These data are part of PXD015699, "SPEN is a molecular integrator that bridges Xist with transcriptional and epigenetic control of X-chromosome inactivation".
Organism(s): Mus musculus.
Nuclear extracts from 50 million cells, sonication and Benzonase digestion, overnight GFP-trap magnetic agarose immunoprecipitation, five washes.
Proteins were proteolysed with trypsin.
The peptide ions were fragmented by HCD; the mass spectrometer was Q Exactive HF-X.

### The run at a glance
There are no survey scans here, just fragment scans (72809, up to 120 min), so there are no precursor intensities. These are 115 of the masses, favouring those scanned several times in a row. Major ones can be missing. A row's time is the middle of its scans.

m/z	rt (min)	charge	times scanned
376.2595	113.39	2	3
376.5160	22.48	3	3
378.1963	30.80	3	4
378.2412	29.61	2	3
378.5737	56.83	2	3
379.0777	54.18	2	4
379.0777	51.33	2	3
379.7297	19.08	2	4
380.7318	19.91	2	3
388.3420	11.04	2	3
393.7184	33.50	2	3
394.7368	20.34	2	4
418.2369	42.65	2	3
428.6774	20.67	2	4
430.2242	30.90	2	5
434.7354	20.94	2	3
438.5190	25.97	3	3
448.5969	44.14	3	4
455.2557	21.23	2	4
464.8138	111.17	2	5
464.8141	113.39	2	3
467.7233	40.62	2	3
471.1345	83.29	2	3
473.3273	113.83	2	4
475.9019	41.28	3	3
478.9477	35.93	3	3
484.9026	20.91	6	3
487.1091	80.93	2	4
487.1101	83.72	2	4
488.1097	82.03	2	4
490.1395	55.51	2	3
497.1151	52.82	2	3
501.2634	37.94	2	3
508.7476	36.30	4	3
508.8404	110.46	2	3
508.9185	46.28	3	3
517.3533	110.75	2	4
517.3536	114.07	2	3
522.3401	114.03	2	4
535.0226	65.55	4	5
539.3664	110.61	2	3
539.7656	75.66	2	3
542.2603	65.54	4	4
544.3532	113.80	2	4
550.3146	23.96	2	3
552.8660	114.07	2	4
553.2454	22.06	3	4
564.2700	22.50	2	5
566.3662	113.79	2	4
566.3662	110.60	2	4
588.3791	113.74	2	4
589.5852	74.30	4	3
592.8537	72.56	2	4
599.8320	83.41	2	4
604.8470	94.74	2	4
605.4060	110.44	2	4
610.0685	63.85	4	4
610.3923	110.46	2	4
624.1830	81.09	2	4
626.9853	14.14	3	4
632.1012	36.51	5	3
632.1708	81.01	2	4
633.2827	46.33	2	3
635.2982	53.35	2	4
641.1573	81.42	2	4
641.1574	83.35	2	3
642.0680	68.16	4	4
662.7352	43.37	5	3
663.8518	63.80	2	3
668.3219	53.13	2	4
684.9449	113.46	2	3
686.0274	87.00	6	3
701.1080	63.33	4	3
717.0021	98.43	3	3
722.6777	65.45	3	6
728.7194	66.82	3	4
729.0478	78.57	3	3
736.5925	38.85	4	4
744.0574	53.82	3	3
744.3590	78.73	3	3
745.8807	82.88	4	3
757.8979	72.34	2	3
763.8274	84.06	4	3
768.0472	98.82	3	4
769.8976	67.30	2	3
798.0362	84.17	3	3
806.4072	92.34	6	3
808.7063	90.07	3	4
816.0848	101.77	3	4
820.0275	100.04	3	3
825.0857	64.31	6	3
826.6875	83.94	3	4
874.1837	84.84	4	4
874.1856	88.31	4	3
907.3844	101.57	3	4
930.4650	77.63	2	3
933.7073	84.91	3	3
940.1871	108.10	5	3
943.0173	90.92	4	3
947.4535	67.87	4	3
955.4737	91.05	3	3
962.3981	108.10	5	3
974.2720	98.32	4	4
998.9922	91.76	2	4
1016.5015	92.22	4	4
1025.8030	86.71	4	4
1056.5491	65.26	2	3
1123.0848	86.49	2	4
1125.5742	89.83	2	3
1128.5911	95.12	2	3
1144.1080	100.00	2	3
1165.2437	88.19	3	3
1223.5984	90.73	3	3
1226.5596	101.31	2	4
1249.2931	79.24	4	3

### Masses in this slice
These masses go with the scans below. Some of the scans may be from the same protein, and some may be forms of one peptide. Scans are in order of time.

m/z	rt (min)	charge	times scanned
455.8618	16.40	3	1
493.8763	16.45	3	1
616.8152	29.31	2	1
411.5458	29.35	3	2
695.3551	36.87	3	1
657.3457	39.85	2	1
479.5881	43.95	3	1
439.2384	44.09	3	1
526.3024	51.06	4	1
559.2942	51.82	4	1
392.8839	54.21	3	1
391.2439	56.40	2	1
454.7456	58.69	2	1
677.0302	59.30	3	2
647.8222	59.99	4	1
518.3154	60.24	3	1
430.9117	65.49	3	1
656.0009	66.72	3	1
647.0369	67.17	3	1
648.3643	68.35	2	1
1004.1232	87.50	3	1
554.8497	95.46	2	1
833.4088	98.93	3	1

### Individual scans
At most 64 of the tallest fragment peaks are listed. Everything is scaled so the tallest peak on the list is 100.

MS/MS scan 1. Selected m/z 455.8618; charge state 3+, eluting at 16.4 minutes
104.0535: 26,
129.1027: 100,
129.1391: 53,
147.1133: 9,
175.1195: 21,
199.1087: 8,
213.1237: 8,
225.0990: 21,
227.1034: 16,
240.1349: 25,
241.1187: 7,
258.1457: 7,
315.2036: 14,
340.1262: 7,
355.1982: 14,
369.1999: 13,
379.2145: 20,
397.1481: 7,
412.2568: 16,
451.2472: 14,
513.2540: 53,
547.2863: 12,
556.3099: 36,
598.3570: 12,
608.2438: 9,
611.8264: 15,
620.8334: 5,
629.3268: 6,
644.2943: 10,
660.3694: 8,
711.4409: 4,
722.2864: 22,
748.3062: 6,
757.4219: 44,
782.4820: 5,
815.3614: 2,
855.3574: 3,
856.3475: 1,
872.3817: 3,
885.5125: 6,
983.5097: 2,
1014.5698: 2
Fragment ions: M immonium at 104.05, y1 at 175.12, b2 at 225.10, b3 at 340.13, y3 at 369.20, b4 at 397.15, y5 at 513.25, b7 at 608.24, y6 at 644.29, b8 at 722.29, y8 at 815.36, y9-NH3 at 855.36, y9 at 872.38
Proposed sequence: SHDGPGGNMGSGHR (99%)

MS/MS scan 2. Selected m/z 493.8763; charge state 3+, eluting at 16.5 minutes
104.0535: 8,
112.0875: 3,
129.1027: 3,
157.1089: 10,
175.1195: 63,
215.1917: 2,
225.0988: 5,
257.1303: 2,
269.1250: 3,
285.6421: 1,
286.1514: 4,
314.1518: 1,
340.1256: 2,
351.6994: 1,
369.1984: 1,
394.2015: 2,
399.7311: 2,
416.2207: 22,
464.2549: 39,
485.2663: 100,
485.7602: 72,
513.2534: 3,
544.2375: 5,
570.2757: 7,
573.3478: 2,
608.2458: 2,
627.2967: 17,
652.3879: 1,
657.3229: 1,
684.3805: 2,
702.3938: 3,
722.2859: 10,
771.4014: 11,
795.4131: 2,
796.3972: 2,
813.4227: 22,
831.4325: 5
Fragment ions: M immonium at 104.05, R-NH3 immonium at 112.09, y1-H2O at 157.11, y1 at 175.12, b2 at 225.10, y5++ at 257.13, int GPGG at 269.13, y6++ at 285.64, y7++ at 314.15, b3 at 340.13, y3 at 369.20, y5 at 513.25, y6 at 570.28, b7 at 608.25, y7 at 627.30, b8 at 722.29
Proposed sequence: SHDGPGGNMGGSGGHR (99%)

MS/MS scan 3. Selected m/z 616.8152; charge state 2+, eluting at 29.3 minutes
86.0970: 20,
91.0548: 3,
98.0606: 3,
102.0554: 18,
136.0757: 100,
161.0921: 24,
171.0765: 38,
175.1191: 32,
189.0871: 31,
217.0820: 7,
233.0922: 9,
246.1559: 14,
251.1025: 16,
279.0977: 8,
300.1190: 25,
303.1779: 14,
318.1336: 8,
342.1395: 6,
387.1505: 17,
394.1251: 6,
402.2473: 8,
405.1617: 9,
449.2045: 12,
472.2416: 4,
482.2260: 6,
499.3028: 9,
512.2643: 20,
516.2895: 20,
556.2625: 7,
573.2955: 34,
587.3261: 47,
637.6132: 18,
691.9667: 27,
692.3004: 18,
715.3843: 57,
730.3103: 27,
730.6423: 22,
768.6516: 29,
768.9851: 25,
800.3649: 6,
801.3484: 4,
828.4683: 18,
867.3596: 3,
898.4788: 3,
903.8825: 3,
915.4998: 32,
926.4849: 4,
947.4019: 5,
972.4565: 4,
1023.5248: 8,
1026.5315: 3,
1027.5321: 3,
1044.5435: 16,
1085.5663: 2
Fragment ions: L/I immonium at 86.10, E immonium at 102.06, a2 at 161.09, b2-H2O at 171.08, y1 at 175.12, b2 at 189.09, int ES at 217.08, b3-H2O at 300.12, y2 at 303.18, b3 at 318.13, b4-H2O at 387.15, y3 at 402.25, b4 at 405.16, y4 at 516.29, y10++ at 573.30, y5 at 587.33, y6 at 715.38, y7 at 828.47, y8-NH3 at 898.48, y8 at 915.50, y9-H2O at 1026.53, y9-H2O iso1 at 1027.53, y9 at 1044.54
Proposed sequence: STESLQANVQR (99%)

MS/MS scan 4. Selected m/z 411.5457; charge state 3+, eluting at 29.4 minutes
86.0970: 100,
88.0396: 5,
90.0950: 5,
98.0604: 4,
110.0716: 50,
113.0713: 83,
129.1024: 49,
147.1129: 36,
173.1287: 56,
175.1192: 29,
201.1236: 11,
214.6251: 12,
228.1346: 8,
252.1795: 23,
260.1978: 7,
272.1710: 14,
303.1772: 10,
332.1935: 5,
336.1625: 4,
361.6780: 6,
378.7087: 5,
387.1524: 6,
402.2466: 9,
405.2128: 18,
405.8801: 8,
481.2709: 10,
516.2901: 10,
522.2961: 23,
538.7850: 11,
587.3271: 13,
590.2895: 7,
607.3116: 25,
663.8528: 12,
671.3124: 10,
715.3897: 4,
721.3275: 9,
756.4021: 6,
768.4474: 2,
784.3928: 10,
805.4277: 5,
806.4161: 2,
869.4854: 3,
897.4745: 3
Same neutral mass as scan 3, in a different charge state and at about the same time. Recurring here: that scan's y1, y2, y3, y4, y5 and y6.
Fragment ions: L/I immonium at 86.10, y1 at 175.12, y2 at 303.18, b4-H2O at 387.15, y3 at 402.25, y4 at 516.29, y5 at 587.33, y6 at 715.39
Proposed sequence: STESLQANVQR (99%)

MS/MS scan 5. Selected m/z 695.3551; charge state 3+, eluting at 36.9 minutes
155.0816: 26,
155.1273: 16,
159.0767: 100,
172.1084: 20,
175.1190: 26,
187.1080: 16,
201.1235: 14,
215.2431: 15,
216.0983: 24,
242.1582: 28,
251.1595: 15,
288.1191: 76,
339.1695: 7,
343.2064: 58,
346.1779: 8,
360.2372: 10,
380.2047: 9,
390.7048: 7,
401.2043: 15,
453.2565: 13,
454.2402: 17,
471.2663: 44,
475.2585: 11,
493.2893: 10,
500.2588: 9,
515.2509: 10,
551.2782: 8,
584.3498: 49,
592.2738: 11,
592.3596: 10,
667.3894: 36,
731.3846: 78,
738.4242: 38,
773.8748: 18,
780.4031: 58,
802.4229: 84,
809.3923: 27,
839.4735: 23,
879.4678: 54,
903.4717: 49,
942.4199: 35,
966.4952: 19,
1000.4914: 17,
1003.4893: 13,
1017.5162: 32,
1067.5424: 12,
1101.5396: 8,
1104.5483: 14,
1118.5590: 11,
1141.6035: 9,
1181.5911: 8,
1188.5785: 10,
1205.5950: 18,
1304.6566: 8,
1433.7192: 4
Fragment ions: y1 at 155.13, b2 at 159.08, y3++ at 172.11, int VS at 187.11, int TN at 216.10, y2 at 242.16, int NK[+8.0142] at 251.16, b3 at 288.12, y3 at 343.21, int NK[+8.0142]E at 380.20, b7++ at 390.70, b4 at 401.20, y4-H2O at 453.26, y4-NH3 at 454.24, y4 at 471.27, int ELNK[+8.0142] at 493.29, y9-H2O++ at 500.26, b5 at 515.25, y10-NH3++ at 551.28, y5 at 584.35, y6-CH4SO at 667.39, y6 at 731.38, y7-CH4SO at 738.42, b7 at 780.40, y7 at 802.42, y8-CH4SO at 839.47, b8 at 879.47, y8 at 903.47, b9 at 966.50, y9-NH3 at 1000.49, y9 at 1017.52, b10 at 1067.54, y10-NH3 at 1101.54, y10 at 1118.56, y11-CH4SO at 1141.60, b11 at 1181.59, y11-NH3 at 1188.58, y11 at 1205.60, y12 at 1304.66, y13 at 1433.72
Proposed sequence: SAELNK[+8.0142]EVSTNTAM[+15.9949]IQTSK[+8.0142] (99%)

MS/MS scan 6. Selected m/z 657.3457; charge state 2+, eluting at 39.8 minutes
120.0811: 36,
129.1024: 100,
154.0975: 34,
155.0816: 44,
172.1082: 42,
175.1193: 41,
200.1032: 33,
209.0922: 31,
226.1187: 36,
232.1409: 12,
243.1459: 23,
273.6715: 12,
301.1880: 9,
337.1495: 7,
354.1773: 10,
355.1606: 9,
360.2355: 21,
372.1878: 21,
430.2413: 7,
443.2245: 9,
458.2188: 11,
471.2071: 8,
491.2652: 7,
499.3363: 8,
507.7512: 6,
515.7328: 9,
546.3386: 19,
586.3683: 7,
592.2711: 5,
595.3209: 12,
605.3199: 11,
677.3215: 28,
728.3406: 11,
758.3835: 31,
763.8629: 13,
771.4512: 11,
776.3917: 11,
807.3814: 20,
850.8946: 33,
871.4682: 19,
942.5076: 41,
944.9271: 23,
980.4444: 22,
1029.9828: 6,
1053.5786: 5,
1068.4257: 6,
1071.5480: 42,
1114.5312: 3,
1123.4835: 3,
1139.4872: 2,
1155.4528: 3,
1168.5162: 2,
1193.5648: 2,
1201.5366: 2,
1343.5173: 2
Fragment ions: y1 at 175.12, b2-NH3 at 226.12, b2 at 243.15, b3-H2O at 354.18, b3-NH3 at 355.16, b3 at 372.19, b4 at 443.22, y4-NH3 at 491.27, y5 at 595.32, y6 at 758.38, y7 at 871.47, y8 at 942.51, y9 at 1071.55
Proposed sequence: NKEAIYSGYIR (99%)

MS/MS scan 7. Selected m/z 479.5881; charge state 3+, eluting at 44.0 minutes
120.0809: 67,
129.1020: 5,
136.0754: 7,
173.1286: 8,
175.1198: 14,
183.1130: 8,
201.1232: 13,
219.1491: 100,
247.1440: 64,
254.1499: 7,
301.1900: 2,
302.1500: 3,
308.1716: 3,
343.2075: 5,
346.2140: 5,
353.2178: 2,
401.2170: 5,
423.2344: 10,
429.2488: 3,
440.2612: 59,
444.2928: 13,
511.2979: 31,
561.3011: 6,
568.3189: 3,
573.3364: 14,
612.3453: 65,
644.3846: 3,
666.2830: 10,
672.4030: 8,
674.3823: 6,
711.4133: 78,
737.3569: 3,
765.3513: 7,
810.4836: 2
Fragment ions: y1 at 175.12, b3 at 308.17, y4 at 444.29, y5 at 573.34, b7 at 666.28, y6 at 672.40, a8 at 737.36, b8 at 765.35, y8-H2O at 810.48
Proposed sequence: AHVEGDGVVEGVIR (90%)
Probably co-isolated: FVVTAPPAR [z=2] - b2 at 247.14, y3 at 343.21, b3 at 346.21, y4 at 440.26, y5 at 511.30, y6 at 612.35, y7 at 711.41

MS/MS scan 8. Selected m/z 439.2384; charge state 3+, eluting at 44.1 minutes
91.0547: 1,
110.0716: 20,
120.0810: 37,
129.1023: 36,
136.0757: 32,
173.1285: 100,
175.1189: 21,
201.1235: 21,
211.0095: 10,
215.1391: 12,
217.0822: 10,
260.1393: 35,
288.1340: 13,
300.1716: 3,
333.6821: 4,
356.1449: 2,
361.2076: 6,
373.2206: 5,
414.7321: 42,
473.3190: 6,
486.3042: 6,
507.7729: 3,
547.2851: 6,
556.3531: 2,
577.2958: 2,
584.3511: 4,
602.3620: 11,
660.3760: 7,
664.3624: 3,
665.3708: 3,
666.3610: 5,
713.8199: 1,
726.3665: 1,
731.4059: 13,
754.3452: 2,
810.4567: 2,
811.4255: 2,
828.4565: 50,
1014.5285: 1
Fragment ions: a2 at 173.13, y1 at 175.12, b2 at 201.12, int TW-CO at 260.14, int TW at 288.13, int PEE at 356.14, y7++ at 414.73, y4 at 473.32, y8++ at 507.77, y5-H2O at 584.35, y5 at 602.36, y6 at 731.41, y7-NH3 at 811.43, y7 at 828.46, y8 at 1014.53
Proposed sequence: TVTWPEEGKLR (99%)

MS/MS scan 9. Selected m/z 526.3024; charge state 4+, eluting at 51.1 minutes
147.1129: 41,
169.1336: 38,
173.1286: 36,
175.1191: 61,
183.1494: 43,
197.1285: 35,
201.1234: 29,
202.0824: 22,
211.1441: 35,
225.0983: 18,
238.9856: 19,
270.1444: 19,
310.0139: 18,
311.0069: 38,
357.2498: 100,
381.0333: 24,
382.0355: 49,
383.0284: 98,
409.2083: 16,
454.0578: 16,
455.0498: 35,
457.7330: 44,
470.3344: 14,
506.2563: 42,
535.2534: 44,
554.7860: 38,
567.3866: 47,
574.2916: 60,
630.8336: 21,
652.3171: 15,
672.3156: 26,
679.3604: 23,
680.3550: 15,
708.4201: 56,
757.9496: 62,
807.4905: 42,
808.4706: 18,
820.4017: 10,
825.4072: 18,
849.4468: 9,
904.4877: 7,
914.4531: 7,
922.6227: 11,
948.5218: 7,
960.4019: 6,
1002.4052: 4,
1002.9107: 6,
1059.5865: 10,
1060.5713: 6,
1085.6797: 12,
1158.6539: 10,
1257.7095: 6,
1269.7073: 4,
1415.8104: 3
Fragment ions: y1 at 147.11, b2 at 202.08, y3 at 357.25, y4 at 470.33, y5 at 567.39, y12++ at 708.42, y13++ at 757.95, y14++ at 807.49, y9 at 1085.68, y12 at 1415.81
Proposed sequence: NSSTVVVSDKYNLKPIPLK (99%)

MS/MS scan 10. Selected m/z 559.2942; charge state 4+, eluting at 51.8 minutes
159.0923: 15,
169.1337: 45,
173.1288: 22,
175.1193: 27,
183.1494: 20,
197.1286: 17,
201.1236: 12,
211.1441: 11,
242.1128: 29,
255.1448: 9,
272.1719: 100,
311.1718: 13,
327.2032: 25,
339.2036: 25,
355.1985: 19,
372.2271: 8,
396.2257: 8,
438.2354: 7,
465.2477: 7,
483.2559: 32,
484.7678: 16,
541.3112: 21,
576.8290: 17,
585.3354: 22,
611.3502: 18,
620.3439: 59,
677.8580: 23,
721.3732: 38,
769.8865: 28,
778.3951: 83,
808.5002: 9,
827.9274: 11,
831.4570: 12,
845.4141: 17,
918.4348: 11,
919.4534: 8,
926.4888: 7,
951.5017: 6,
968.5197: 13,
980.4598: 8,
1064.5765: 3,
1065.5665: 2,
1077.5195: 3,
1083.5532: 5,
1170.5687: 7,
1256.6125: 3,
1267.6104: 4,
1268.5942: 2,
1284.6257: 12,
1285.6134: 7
Fragment ions: int PV-CO at 169.13, y1 at 175.12, int PL-CO at 183.15, int PV at 197.13, int PL at 211.14, b3 at 242.11, y2-NH3 at 255.14, y2 at 272.17, int PVN at 311.17, a4 at 327.20, int PLQ at 339.20, b4 at 355.20, int GPLQ at 396.23, b5-H2O at 465.25, b5 at 483.26, y8++ at 484.77, y9++ at 541.31, y10++ at 576.83, y5 at 611.35, y11++ at 620.34, y12++ at 677.86, y13++ at 721.37, y14-NH3++ at 769.89, y14++ at 778.40, y15++ at 827.93, y8-NH3 at 951.50, y8 at 968.52, y9-NH3 at 1064.58
Proposed sequence: SGPLQPVNSDSALNSRPLEPR (99%)

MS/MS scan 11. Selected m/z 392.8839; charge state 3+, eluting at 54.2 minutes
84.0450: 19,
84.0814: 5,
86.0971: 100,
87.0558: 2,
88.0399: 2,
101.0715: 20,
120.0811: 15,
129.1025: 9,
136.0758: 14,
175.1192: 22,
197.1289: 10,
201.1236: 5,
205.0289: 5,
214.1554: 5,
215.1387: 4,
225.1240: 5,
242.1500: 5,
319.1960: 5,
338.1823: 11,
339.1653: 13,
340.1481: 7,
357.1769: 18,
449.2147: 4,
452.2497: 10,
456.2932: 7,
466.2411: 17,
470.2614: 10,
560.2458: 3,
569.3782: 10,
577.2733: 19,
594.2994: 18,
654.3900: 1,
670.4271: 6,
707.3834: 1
Fragment ions: Q-NH3 immonium at 84.05, L/I immonium at 86.10, D immonium at 88.04, a1 at 101.07, Y immonium at 136.08, y1 at 175.12, a2 at 214.16, b2-NH3 at 225.12, b2 at 242.15, y2 at 338.18, b3-H2O at 339.17, b3-NH3 at 340.15, b3 at 357.18, y3-NH3 at 449.21, b4-H2O at 452.25, y3 at 466.24, b4 at 470.26, y4-NH3 at 577.27, y4 at 594.30, y5 at 707.38
Proposed sequence: QIDLIQQYR (99%)

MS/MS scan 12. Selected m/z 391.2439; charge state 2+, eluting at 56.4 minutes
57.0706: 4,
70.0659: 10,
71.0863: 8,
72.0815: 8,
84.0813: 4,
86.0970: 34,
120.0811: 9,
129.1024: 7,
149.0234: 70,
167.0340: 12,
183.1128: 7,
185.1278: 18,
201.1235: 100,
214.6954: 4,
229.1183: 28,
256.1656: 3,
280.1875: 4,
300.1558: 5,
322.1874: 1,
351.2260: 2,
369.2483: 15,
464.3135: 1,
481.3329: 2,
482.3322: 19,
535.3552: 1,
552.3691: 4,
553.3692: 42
Fragment ions: L/I immonium at 86.10, y1 at 185.13, a2 at 201.12, b2 at 229.12, int ALA at 256.17, b3 at 300.16, y3 at 369.25, y4 at 482.33, y5 at 553.37
Proposed sequence: DLALAIR[+10.0083] (50%) or DLALALR[+10.0083] (50%)

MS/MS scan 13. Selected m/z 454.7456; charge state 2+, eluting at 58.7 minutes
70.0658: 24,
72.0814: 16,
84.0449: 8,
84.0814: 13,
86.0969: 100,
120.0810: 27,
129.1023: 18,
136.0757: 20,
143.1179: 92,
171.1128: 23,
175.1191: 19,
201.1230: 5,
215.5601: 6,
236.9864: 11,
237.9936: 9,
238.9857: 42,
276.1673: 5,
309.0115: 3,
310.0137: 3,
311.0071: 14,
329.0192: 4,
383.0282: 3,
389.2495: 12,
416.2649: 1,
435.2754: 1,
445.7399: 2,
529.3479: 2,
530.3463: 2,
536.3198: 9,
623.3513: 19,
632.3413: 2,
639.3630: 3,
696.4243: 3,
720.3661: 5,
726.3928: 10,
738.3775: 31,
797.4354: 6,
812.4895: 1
Fragment ions: L/I immonium at 86.10, F immonium at 120.08, a2 at 143.12, b2 at 171.11, y1 at 175.12, y2 at 276.17, y3 at 389.25, precursor-H2O++ at 445.74, y4 at 536.32, y5 at 623.35, y6-H2O at 720.37, y6 at 738.38
Proposed sequence: GLDSFLTR (99%)

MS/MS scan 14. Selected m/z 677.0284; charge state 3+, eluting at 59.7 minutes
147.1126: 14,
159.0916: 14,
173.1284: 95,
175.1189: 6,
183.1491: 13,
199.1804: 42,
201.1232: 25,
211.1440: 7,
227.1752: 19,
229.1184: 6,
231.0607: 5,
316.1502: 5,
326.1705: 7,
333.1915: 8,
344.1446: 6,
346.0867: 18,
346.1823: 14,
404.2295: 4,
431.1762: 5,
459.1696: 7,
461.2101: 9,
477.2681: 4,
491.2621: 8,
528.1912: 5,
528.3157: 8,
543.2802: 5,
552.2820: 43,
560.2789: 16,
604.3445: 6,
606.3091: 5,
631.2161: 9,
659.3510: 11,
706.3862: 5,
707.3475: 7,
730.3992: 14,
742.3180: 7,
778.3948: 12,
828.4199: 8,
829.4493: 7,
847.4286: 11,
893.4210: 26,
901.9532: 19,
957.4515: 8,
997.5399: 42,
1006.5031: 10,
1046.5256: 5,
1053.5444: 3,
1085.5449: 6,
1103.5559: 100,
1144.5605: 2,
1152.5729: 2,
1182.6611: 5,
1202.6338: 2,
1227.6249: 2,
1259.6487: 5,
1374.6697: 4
Fragment ions: y1 at 175.12, a2 at 199.18, b2 at 227.18, y3 at 346.18, y4 at 461.21, y5 at 560.28, y6 at 659.35, y14++ at 706.39, y16++ at 828.42, y8 at 829.45, b7 at 847.43, y17++ at 901.95, y10 at 997.54, y12 at 1182.66
Proposed sequence: LLFDETQGKPAVAVVDNGR (99%)
Probably co-isolated: MKGELEQTKDKLEQAQNELSAWK [z=4] - y1 at 147.11, y2 at 333.19, y3 at 404.23, y4 at 491.26, y5 at 604.34, y9 at 1046.53

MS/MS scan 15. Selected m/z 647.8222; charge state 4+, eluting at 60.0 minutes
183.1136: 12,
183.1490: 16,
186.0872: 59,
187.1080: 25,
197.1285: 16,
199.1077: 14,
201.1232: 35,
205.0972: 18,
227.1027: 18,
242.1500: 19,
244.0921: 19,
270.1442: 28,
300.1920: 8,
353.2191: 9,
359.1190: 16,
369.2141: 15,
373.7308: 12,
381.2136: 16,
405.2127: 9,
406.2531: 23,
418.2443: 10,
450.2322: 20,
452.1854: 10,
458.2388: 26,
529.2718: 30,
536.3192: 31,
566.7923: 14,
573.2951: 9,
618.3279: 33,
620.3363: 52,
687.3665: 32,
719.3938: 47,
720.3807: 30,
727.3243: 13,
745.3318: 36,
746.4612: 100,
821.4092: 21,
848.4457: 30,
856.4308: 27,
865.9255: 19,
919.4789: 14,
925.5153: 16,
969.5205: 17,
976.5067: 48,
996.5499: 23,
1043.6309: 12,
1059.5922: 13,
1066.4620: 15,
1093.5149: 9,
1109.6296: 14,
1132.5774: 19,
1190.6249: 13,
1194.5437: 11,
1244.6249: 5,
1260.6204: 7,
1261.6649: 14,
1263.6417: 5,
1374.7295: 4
Fragment ions: b2-H2O at 183.11, b2 at 201.12, b3-H2O at 270.14, int NED at 359.12, b4-H2O at 369.21, int LQY at 405.21, y3 at 406.25, y9++ at 566.79, y5 at 618.33, y11++ at 687.37, b7-H2O at 727.32, b7 at 745.33, y7 at 856.43, y14++ at 865.93, y8 at 969.52, y9 at 1132.58, y10 at 1260.62
Proposed sequence: LSSVNEDLDNQLQYLHTPDMKK (90%)
Probably co-isolated: FGLGAEVGISTSR [z=2] - b2 at 205.10, y4 at 450.23, y6 at 620.34, y8 at 848.45, y9 at 919.48, y10 at 976.51

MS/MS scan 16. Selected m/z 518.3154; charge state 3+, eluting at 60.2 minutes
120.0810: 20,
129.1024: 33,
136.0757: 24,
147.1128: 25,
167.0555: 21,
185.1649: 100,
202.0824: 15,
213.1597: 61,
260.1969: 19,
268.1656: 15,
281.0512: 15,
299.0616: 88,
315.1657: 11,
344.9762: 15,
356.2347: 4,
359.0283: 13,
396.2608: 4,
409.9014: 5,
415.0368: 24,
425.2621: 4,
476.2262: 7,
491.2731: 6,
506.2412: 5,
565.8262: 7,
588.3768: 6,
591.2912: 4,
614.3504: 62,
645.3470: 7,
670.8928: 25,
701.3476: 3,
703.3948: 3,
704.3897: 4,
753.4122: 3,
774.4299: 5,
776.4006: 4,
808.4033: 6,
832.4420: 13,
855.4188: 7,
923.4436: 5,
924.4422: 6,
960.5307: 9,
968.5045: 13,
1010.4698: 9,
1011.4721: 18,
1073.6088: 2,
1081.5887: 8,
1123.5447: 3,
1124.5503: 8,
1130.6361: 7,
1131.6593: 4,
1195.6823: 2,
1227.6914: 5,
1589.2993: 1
Fragment ions: y1-H2O at 129.10, y1 at 147.11, a2 at 185.16, b2 at 213.16, y2 at 260.20, int LPG at 268.17, int PGLK at 396.26, y11+++ at 409.90, y10++ at 565.83, y5 at 588.38, y11++ at 614.35, y12++ at 670.89, y6 at 703.39, y7 at 832.44, y8 at 960.53, y9 at 1073.61, y10 at 1130.64, y11 at 1227.69
Proposed sequence: VILPGLKEDSQILK (99%)

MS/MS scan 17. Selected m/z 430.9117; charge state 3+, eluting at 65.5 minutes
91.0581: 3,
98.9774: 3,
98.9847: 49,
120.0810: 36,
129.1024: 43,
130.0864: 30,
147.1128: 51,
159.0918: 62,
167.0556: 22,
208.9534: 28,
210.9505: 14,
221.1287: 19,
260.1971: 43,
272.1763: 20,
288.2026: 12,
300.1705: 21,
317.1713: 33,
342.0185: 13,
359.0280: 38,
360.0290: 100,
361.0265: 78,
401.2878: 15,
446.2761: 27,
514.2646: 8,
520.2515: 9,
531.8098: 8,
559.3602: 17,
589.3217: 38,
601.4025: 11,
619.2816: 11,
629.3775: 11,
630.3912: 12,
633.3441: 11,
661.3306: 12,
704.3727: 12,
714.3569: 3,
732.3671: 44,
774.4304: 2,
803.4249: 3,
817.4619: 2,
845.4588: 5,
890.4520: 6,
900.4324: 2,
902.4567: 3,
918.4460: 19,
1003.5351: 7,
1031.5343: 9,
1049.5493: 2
Fragment ions: F immonium at 120.08, y1-H2O at 129.10, y1-NH3 at 130.09, y1 at 147.11, W immonium at 159.09, y2 at 260.20, y3 at 446.28, b4 at 514.26, y8++ at 531.81, y4 at 559.36, y9++ at 589.32, y5 at 630.39, b5 at 661.33, a6 at 704.37, b6-H2O at 714.36, b6 at 732.37, a7 at 817.46, b7 at 845.46, a8 at 1003.54, b8 at 1031.53
Proposed sequence: IDREFALWLK (99%)

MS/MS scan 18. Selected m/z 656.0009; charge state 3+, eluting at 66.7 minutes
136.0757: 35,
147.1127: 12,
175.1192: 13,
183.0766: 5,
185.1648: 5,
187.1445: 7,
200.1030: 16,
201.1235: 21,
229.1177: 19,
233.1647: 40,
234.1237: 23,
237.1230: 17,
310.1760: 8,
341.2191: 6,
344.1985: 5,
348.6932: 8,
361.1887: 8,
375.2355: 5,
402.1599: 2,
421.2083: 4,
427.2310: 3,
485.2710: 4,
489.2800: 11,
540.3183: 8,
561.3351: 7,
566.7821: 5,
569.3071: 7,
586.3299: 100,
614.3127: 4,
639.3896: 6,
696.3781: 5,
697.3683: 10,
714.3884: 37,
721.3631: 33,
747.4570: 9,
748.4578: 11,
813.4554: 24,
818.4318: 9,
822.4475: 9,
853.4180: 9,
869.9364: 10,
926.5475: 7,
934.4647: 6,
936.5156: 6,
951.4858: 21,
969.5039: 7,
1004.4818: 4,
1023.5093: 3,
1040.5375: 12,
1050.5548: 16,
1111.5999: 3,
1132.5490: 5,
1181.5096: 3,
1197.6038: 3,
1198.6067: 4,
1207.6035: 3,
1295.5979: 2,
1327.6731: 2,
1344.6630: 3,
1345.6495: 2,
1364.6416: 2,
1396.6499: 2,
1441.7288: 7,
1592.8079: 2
Fragment ions: Y immonium at 136.08, y1 at 147.11, a2 at 233.16, y2 at 310.18, b3-H2O at 344.20, y3-NH3 at 421.21, y11++ at 721.36, y13++ at 853.42, y9 at 1197.60, y9 iso1 at 1198.61, y10 at 1344.66, y11 at 1441.73
Proposed sequence: FITYPFDQNRFVQYK (90%)
Probably co-isolated: NFVENFSVISR [z=2] - y1 at 175.12, b3 at 361.19, y3 at 375.24, y5 at 561.34, y7 at 822.45, y8 at 951.49, y9 at 1050.55

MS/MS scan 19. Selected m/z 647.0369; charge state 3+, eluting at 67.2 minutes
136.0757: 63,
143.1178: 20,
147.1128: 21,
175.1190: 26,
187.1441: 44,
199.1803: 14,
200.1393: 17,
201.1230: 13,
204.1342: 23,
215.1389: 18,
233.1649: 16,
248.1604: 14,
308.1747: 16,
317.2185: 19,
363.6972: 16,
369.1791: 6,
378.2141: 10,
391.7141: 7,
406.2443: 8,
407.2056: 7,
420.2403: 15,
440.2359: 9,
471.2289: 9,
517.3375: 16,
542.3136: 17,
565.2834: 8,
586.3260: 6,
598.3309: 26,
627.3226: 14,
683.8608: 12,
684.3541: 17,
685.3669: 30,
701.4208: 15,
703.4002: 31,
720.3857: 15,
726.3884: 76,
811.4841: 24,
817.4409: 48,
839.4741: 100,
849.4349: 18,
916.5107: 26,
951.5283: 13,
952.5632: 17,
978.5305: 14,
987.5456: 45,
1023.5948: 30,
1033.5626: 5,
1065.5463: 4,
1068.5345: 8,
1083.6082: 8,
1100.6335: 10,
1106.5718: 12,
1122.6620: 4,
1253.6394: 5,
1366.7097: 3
Fragment ions: y1 at 147.11, int SL at 201.12, y2 at 204.13, y3 at 317.22, b6++ at 363.70, b7++ at 420.24, y5 at 517.34, b5 at 598.33, y7 at 703.40, y14-NH3++ at 720.39, b6 at 726.39, a7 at 811.48, y8 at 817.44, b7 at 839.47, y9 at 916.51, b8 at 952.56, y10 at 987.55, b9 at 1023.59, y11-NH3 at 1083.61, y11 at 1100.63, b10 at 1122.66
Proposed sequence: LRVNDQLIAVNGESLLGK (99%)

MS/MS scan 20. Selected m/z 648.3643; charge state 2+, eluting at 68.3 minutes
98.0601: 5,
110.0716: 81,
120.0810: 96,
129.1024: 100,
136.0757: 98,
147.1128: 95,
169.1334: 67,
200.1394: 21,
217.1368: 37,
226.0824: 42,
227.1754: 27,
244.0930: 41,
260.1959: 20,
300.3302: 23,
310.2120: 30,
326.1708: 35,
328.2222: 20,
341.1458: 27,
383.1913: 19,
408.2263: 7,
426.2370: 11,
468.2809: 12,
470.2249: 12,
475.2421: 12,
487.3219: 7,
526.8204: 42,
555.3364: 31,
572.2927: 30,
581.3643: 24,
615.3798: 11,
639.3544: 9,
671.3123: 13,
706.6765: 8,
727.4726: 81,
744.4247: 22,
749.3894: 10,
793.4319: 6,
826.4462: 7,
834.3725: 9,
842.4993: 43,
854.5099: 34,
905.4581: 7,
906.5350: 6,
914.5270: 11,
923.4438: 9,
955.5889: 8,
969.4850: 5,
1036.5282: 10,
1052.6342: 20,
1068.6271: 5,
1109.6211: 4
Fragment ions: y1-H2O at 129.10, y1 at 147.11, b3-H2O at 226.08, b3 at 244.09, y2 at 260.20, int PID at 326.17, b4 at 341.15, int GPID at 383.19, int PKEL at 468.28, int DPKE at 470.22, y9++ at 526.82, y10++ at 555.34, int PKELL at 581.36, precursor-H2O++ at 639.35, y6 at 727.47, y7 at 842.50, b9 at 923.44, y8 at 955.59, b10 at 1036.53, y9 at 1052.63
Proposed sequence: [+42.0106]-GSGPIDPKELLK (99%)
Probably co-isolated: TTGNVYTYEAVEQLNIK [z=3] - y4 at 487.32, y5 at 615.38, y6 at 744.42, y8 at 914.53

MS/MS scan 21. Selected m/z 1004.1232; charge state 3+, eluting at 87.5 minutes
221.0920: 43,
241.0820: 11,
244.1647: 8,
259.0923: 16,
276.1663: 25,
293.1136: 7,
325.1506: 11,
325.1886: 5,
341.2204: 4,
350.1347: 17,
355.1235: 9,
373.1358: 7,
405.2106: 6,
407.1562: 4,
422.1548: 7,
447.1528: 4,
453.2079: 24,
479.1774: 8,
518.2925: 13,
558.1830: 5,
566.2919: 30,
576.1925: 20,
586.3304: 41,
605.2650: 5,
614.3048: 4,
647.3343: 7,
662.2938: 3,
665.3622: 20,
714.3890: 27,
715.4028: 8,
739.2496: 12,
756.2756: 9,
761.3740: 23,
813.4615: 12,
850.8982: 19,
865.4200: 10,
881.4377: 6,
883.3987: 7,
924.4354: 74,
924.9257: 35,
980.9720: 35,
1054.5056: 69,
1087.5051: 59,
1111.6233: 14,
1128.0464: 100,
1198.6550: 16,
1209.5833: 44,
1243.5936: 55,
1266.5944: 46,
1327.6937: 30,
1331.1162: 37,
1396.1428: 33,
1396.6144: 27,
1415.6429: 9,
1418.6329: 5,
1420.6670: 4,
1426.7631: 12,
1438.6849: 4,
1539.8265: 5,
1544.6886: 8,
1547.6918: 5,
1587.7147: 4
Fragment ions: b2 at 221.09, int EE-H2O at 241.08, int EE at 259.09, y2 at 276.17, int YE at 293.11, b3 at 350.13, int EEN-H2O at 355.12, int EEN at 373.14, y3 at 405.21, int ENY at 407.16, int YEE at 422.15, b4 at 479.18, y4 at 518.29, b5-NH3 at 576.19, y5 at 647.33, b6-NH3 at 739.25, b6 at 756.28, y6 at 761.37, y14++ at 850.90, y7 at 924.44, y16++ at 980.97, y17++ at 1054.51, y8 at 1087.51, y18++ at 1128.05, y19++ at 1209.58, y10 at 1243.59, y20++ at 1266.59, y21++ at 1331.12, y12 at 1415.64, b23++ at 1418.63, y13 at 1544.69
Proposed sequence: GYEENYFFIFREGDGVYYNELETR (99%)

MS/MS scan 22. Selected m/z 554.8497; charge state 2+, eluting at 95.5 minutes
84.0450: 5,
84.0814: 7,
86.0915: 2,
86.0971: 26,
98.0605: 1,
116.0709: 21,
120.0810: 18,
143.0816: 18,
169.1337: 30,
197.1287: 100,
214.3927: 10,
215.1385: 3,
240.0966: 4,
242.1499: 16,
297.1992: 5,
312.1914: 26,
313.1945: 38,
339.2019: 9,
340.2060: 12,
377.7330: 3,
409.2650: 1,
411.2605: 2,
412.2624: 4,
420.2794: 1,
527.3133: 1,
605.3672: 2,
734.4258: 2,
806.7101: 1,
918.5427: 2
Fragment ions: no ion series assigned
Proposed sequence: no confident match

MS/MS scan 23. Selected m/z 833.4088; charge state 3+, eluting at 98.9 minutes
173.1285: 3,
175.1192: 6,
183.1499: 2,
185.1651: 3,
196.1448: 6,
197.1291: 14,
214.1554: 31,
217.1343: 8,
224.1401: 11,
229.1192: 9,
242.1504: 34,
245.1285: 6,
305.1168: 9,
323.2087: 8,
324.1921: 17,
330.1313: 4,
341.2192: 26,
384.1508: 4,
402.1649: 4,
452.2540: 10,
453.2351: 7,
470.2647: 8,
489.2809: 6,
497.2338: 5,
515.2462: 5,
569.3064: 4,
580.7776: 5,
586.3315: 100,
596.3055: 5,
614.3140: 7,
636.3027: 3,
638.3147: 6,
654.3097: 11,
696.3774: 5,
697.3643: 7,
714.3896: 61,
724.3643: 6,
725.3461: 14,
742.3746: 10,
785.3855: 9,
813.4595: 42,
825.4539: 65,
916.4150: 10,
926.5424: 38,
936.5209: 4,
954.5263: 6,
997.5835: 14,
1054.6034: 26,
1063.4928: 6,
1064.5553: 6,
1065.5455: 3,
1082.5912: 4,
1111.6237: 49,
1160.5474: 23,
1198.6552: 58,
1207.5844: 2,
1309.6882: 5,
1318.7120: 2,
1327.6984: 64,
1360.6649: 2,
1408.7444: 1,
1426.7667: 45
Fragment ions: a2 at 173.13, b5-H2O at 470.26, y9++ at 580.78, y5 at 638.31, y6 at 785.39, y8 at 1063.49, y9 at 1160.55, b12-H2O at 1207.58, y11 at 1360.66
Proposed sequence: LSTVSGTLESYSLPFMFYNDVK (90%)

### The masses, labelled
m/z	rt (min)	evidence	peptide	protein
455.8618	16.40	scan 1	SHDGPGGNMGSGHR	Ppp1r10
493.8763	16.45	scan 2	SHDGPGGNMGGSGGHR	Ppp1r10
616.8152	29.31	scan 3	STESLQANVQR	Rpl13
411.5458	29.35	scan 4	STESLQANVQR	Rpl13
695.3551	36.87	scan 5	SAELNK[+8.0142]EVSTNTAM[+15.9949]IQTSK[+8.0142]	-
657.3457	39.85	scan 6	NKEAIYSGYIR	Smchd1
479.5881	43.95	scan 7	AHVEGDGVVEGVIR	Smchd1
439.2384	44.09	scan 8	TVTWPEEGKLR	Ppp1r10
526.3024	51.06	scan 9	NSSTVVVSDKYNLKPIPLK	Ppp1r10
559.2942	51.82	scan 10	SGPLQPVNSDSALNSRPLEPR	Racgap1
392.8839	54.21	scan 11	QIDLIQQYR	Smchd1
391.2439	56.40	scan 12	DLALAIR[+10.0083] (I or L uncertain)	Capg
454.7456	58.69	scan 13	GLDSFLTR	Ppp1r10
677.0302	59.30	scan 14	LLFDETQGKPAVAVVDNGR	Smchd1
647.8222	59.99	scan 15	LSSVNEDLDNQLQYLHTPDMKK	Smchd1
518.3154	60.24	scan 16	VILPGLKEDSQILK	Smchd1
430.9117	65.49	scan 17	IDREFALWLK	Smchd1
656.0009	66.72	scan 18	FITYPFDQNRFVQYK	Paf1
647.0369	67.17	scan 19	LRVNDQLIAVNGESLLGK	Pard3
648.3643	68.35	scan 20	[+42.0106]-GSGPIDPKELLK	Ppp1r10
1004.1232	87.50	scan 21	GYEENYFFIFREGDGVYYNELETR	Paf1
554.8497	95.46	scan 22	no label	-
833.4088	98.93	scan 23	LSTVSGTLESYSLPFMFYNDVK	Smchd1

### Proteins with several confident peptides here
- Scans 1, 2, 8, 9, 13 and 20: 6 peptides of Serine/threonine-protein phosphatase 1 regulatory subunit 10 (Ppp1r10, Q80W00). These scans cover residues 2-21, 226-244, 398-408 and 767-796 of its 888 residues.
- Scans 6, 7, 11, 14, 15, 16, 17 and 23: 8 peptides of Structural maintenance of chromosomes flexible hinge domain-containing protein 1 (Smchd1, Q6P5D8). These scans cover residues 169-187, 278-288, 415-428, 555-564, 906-919, 1598-1619, 1906-1914 and 1920-1941 of its 2007 residues.
- Scans 18 and 21: 2 peptides of RNA polymerase II-associated factor 1 homolog (Paf1, Q8K2T8). These scans cover residues 48-62 and 306-329 of its 535 residues.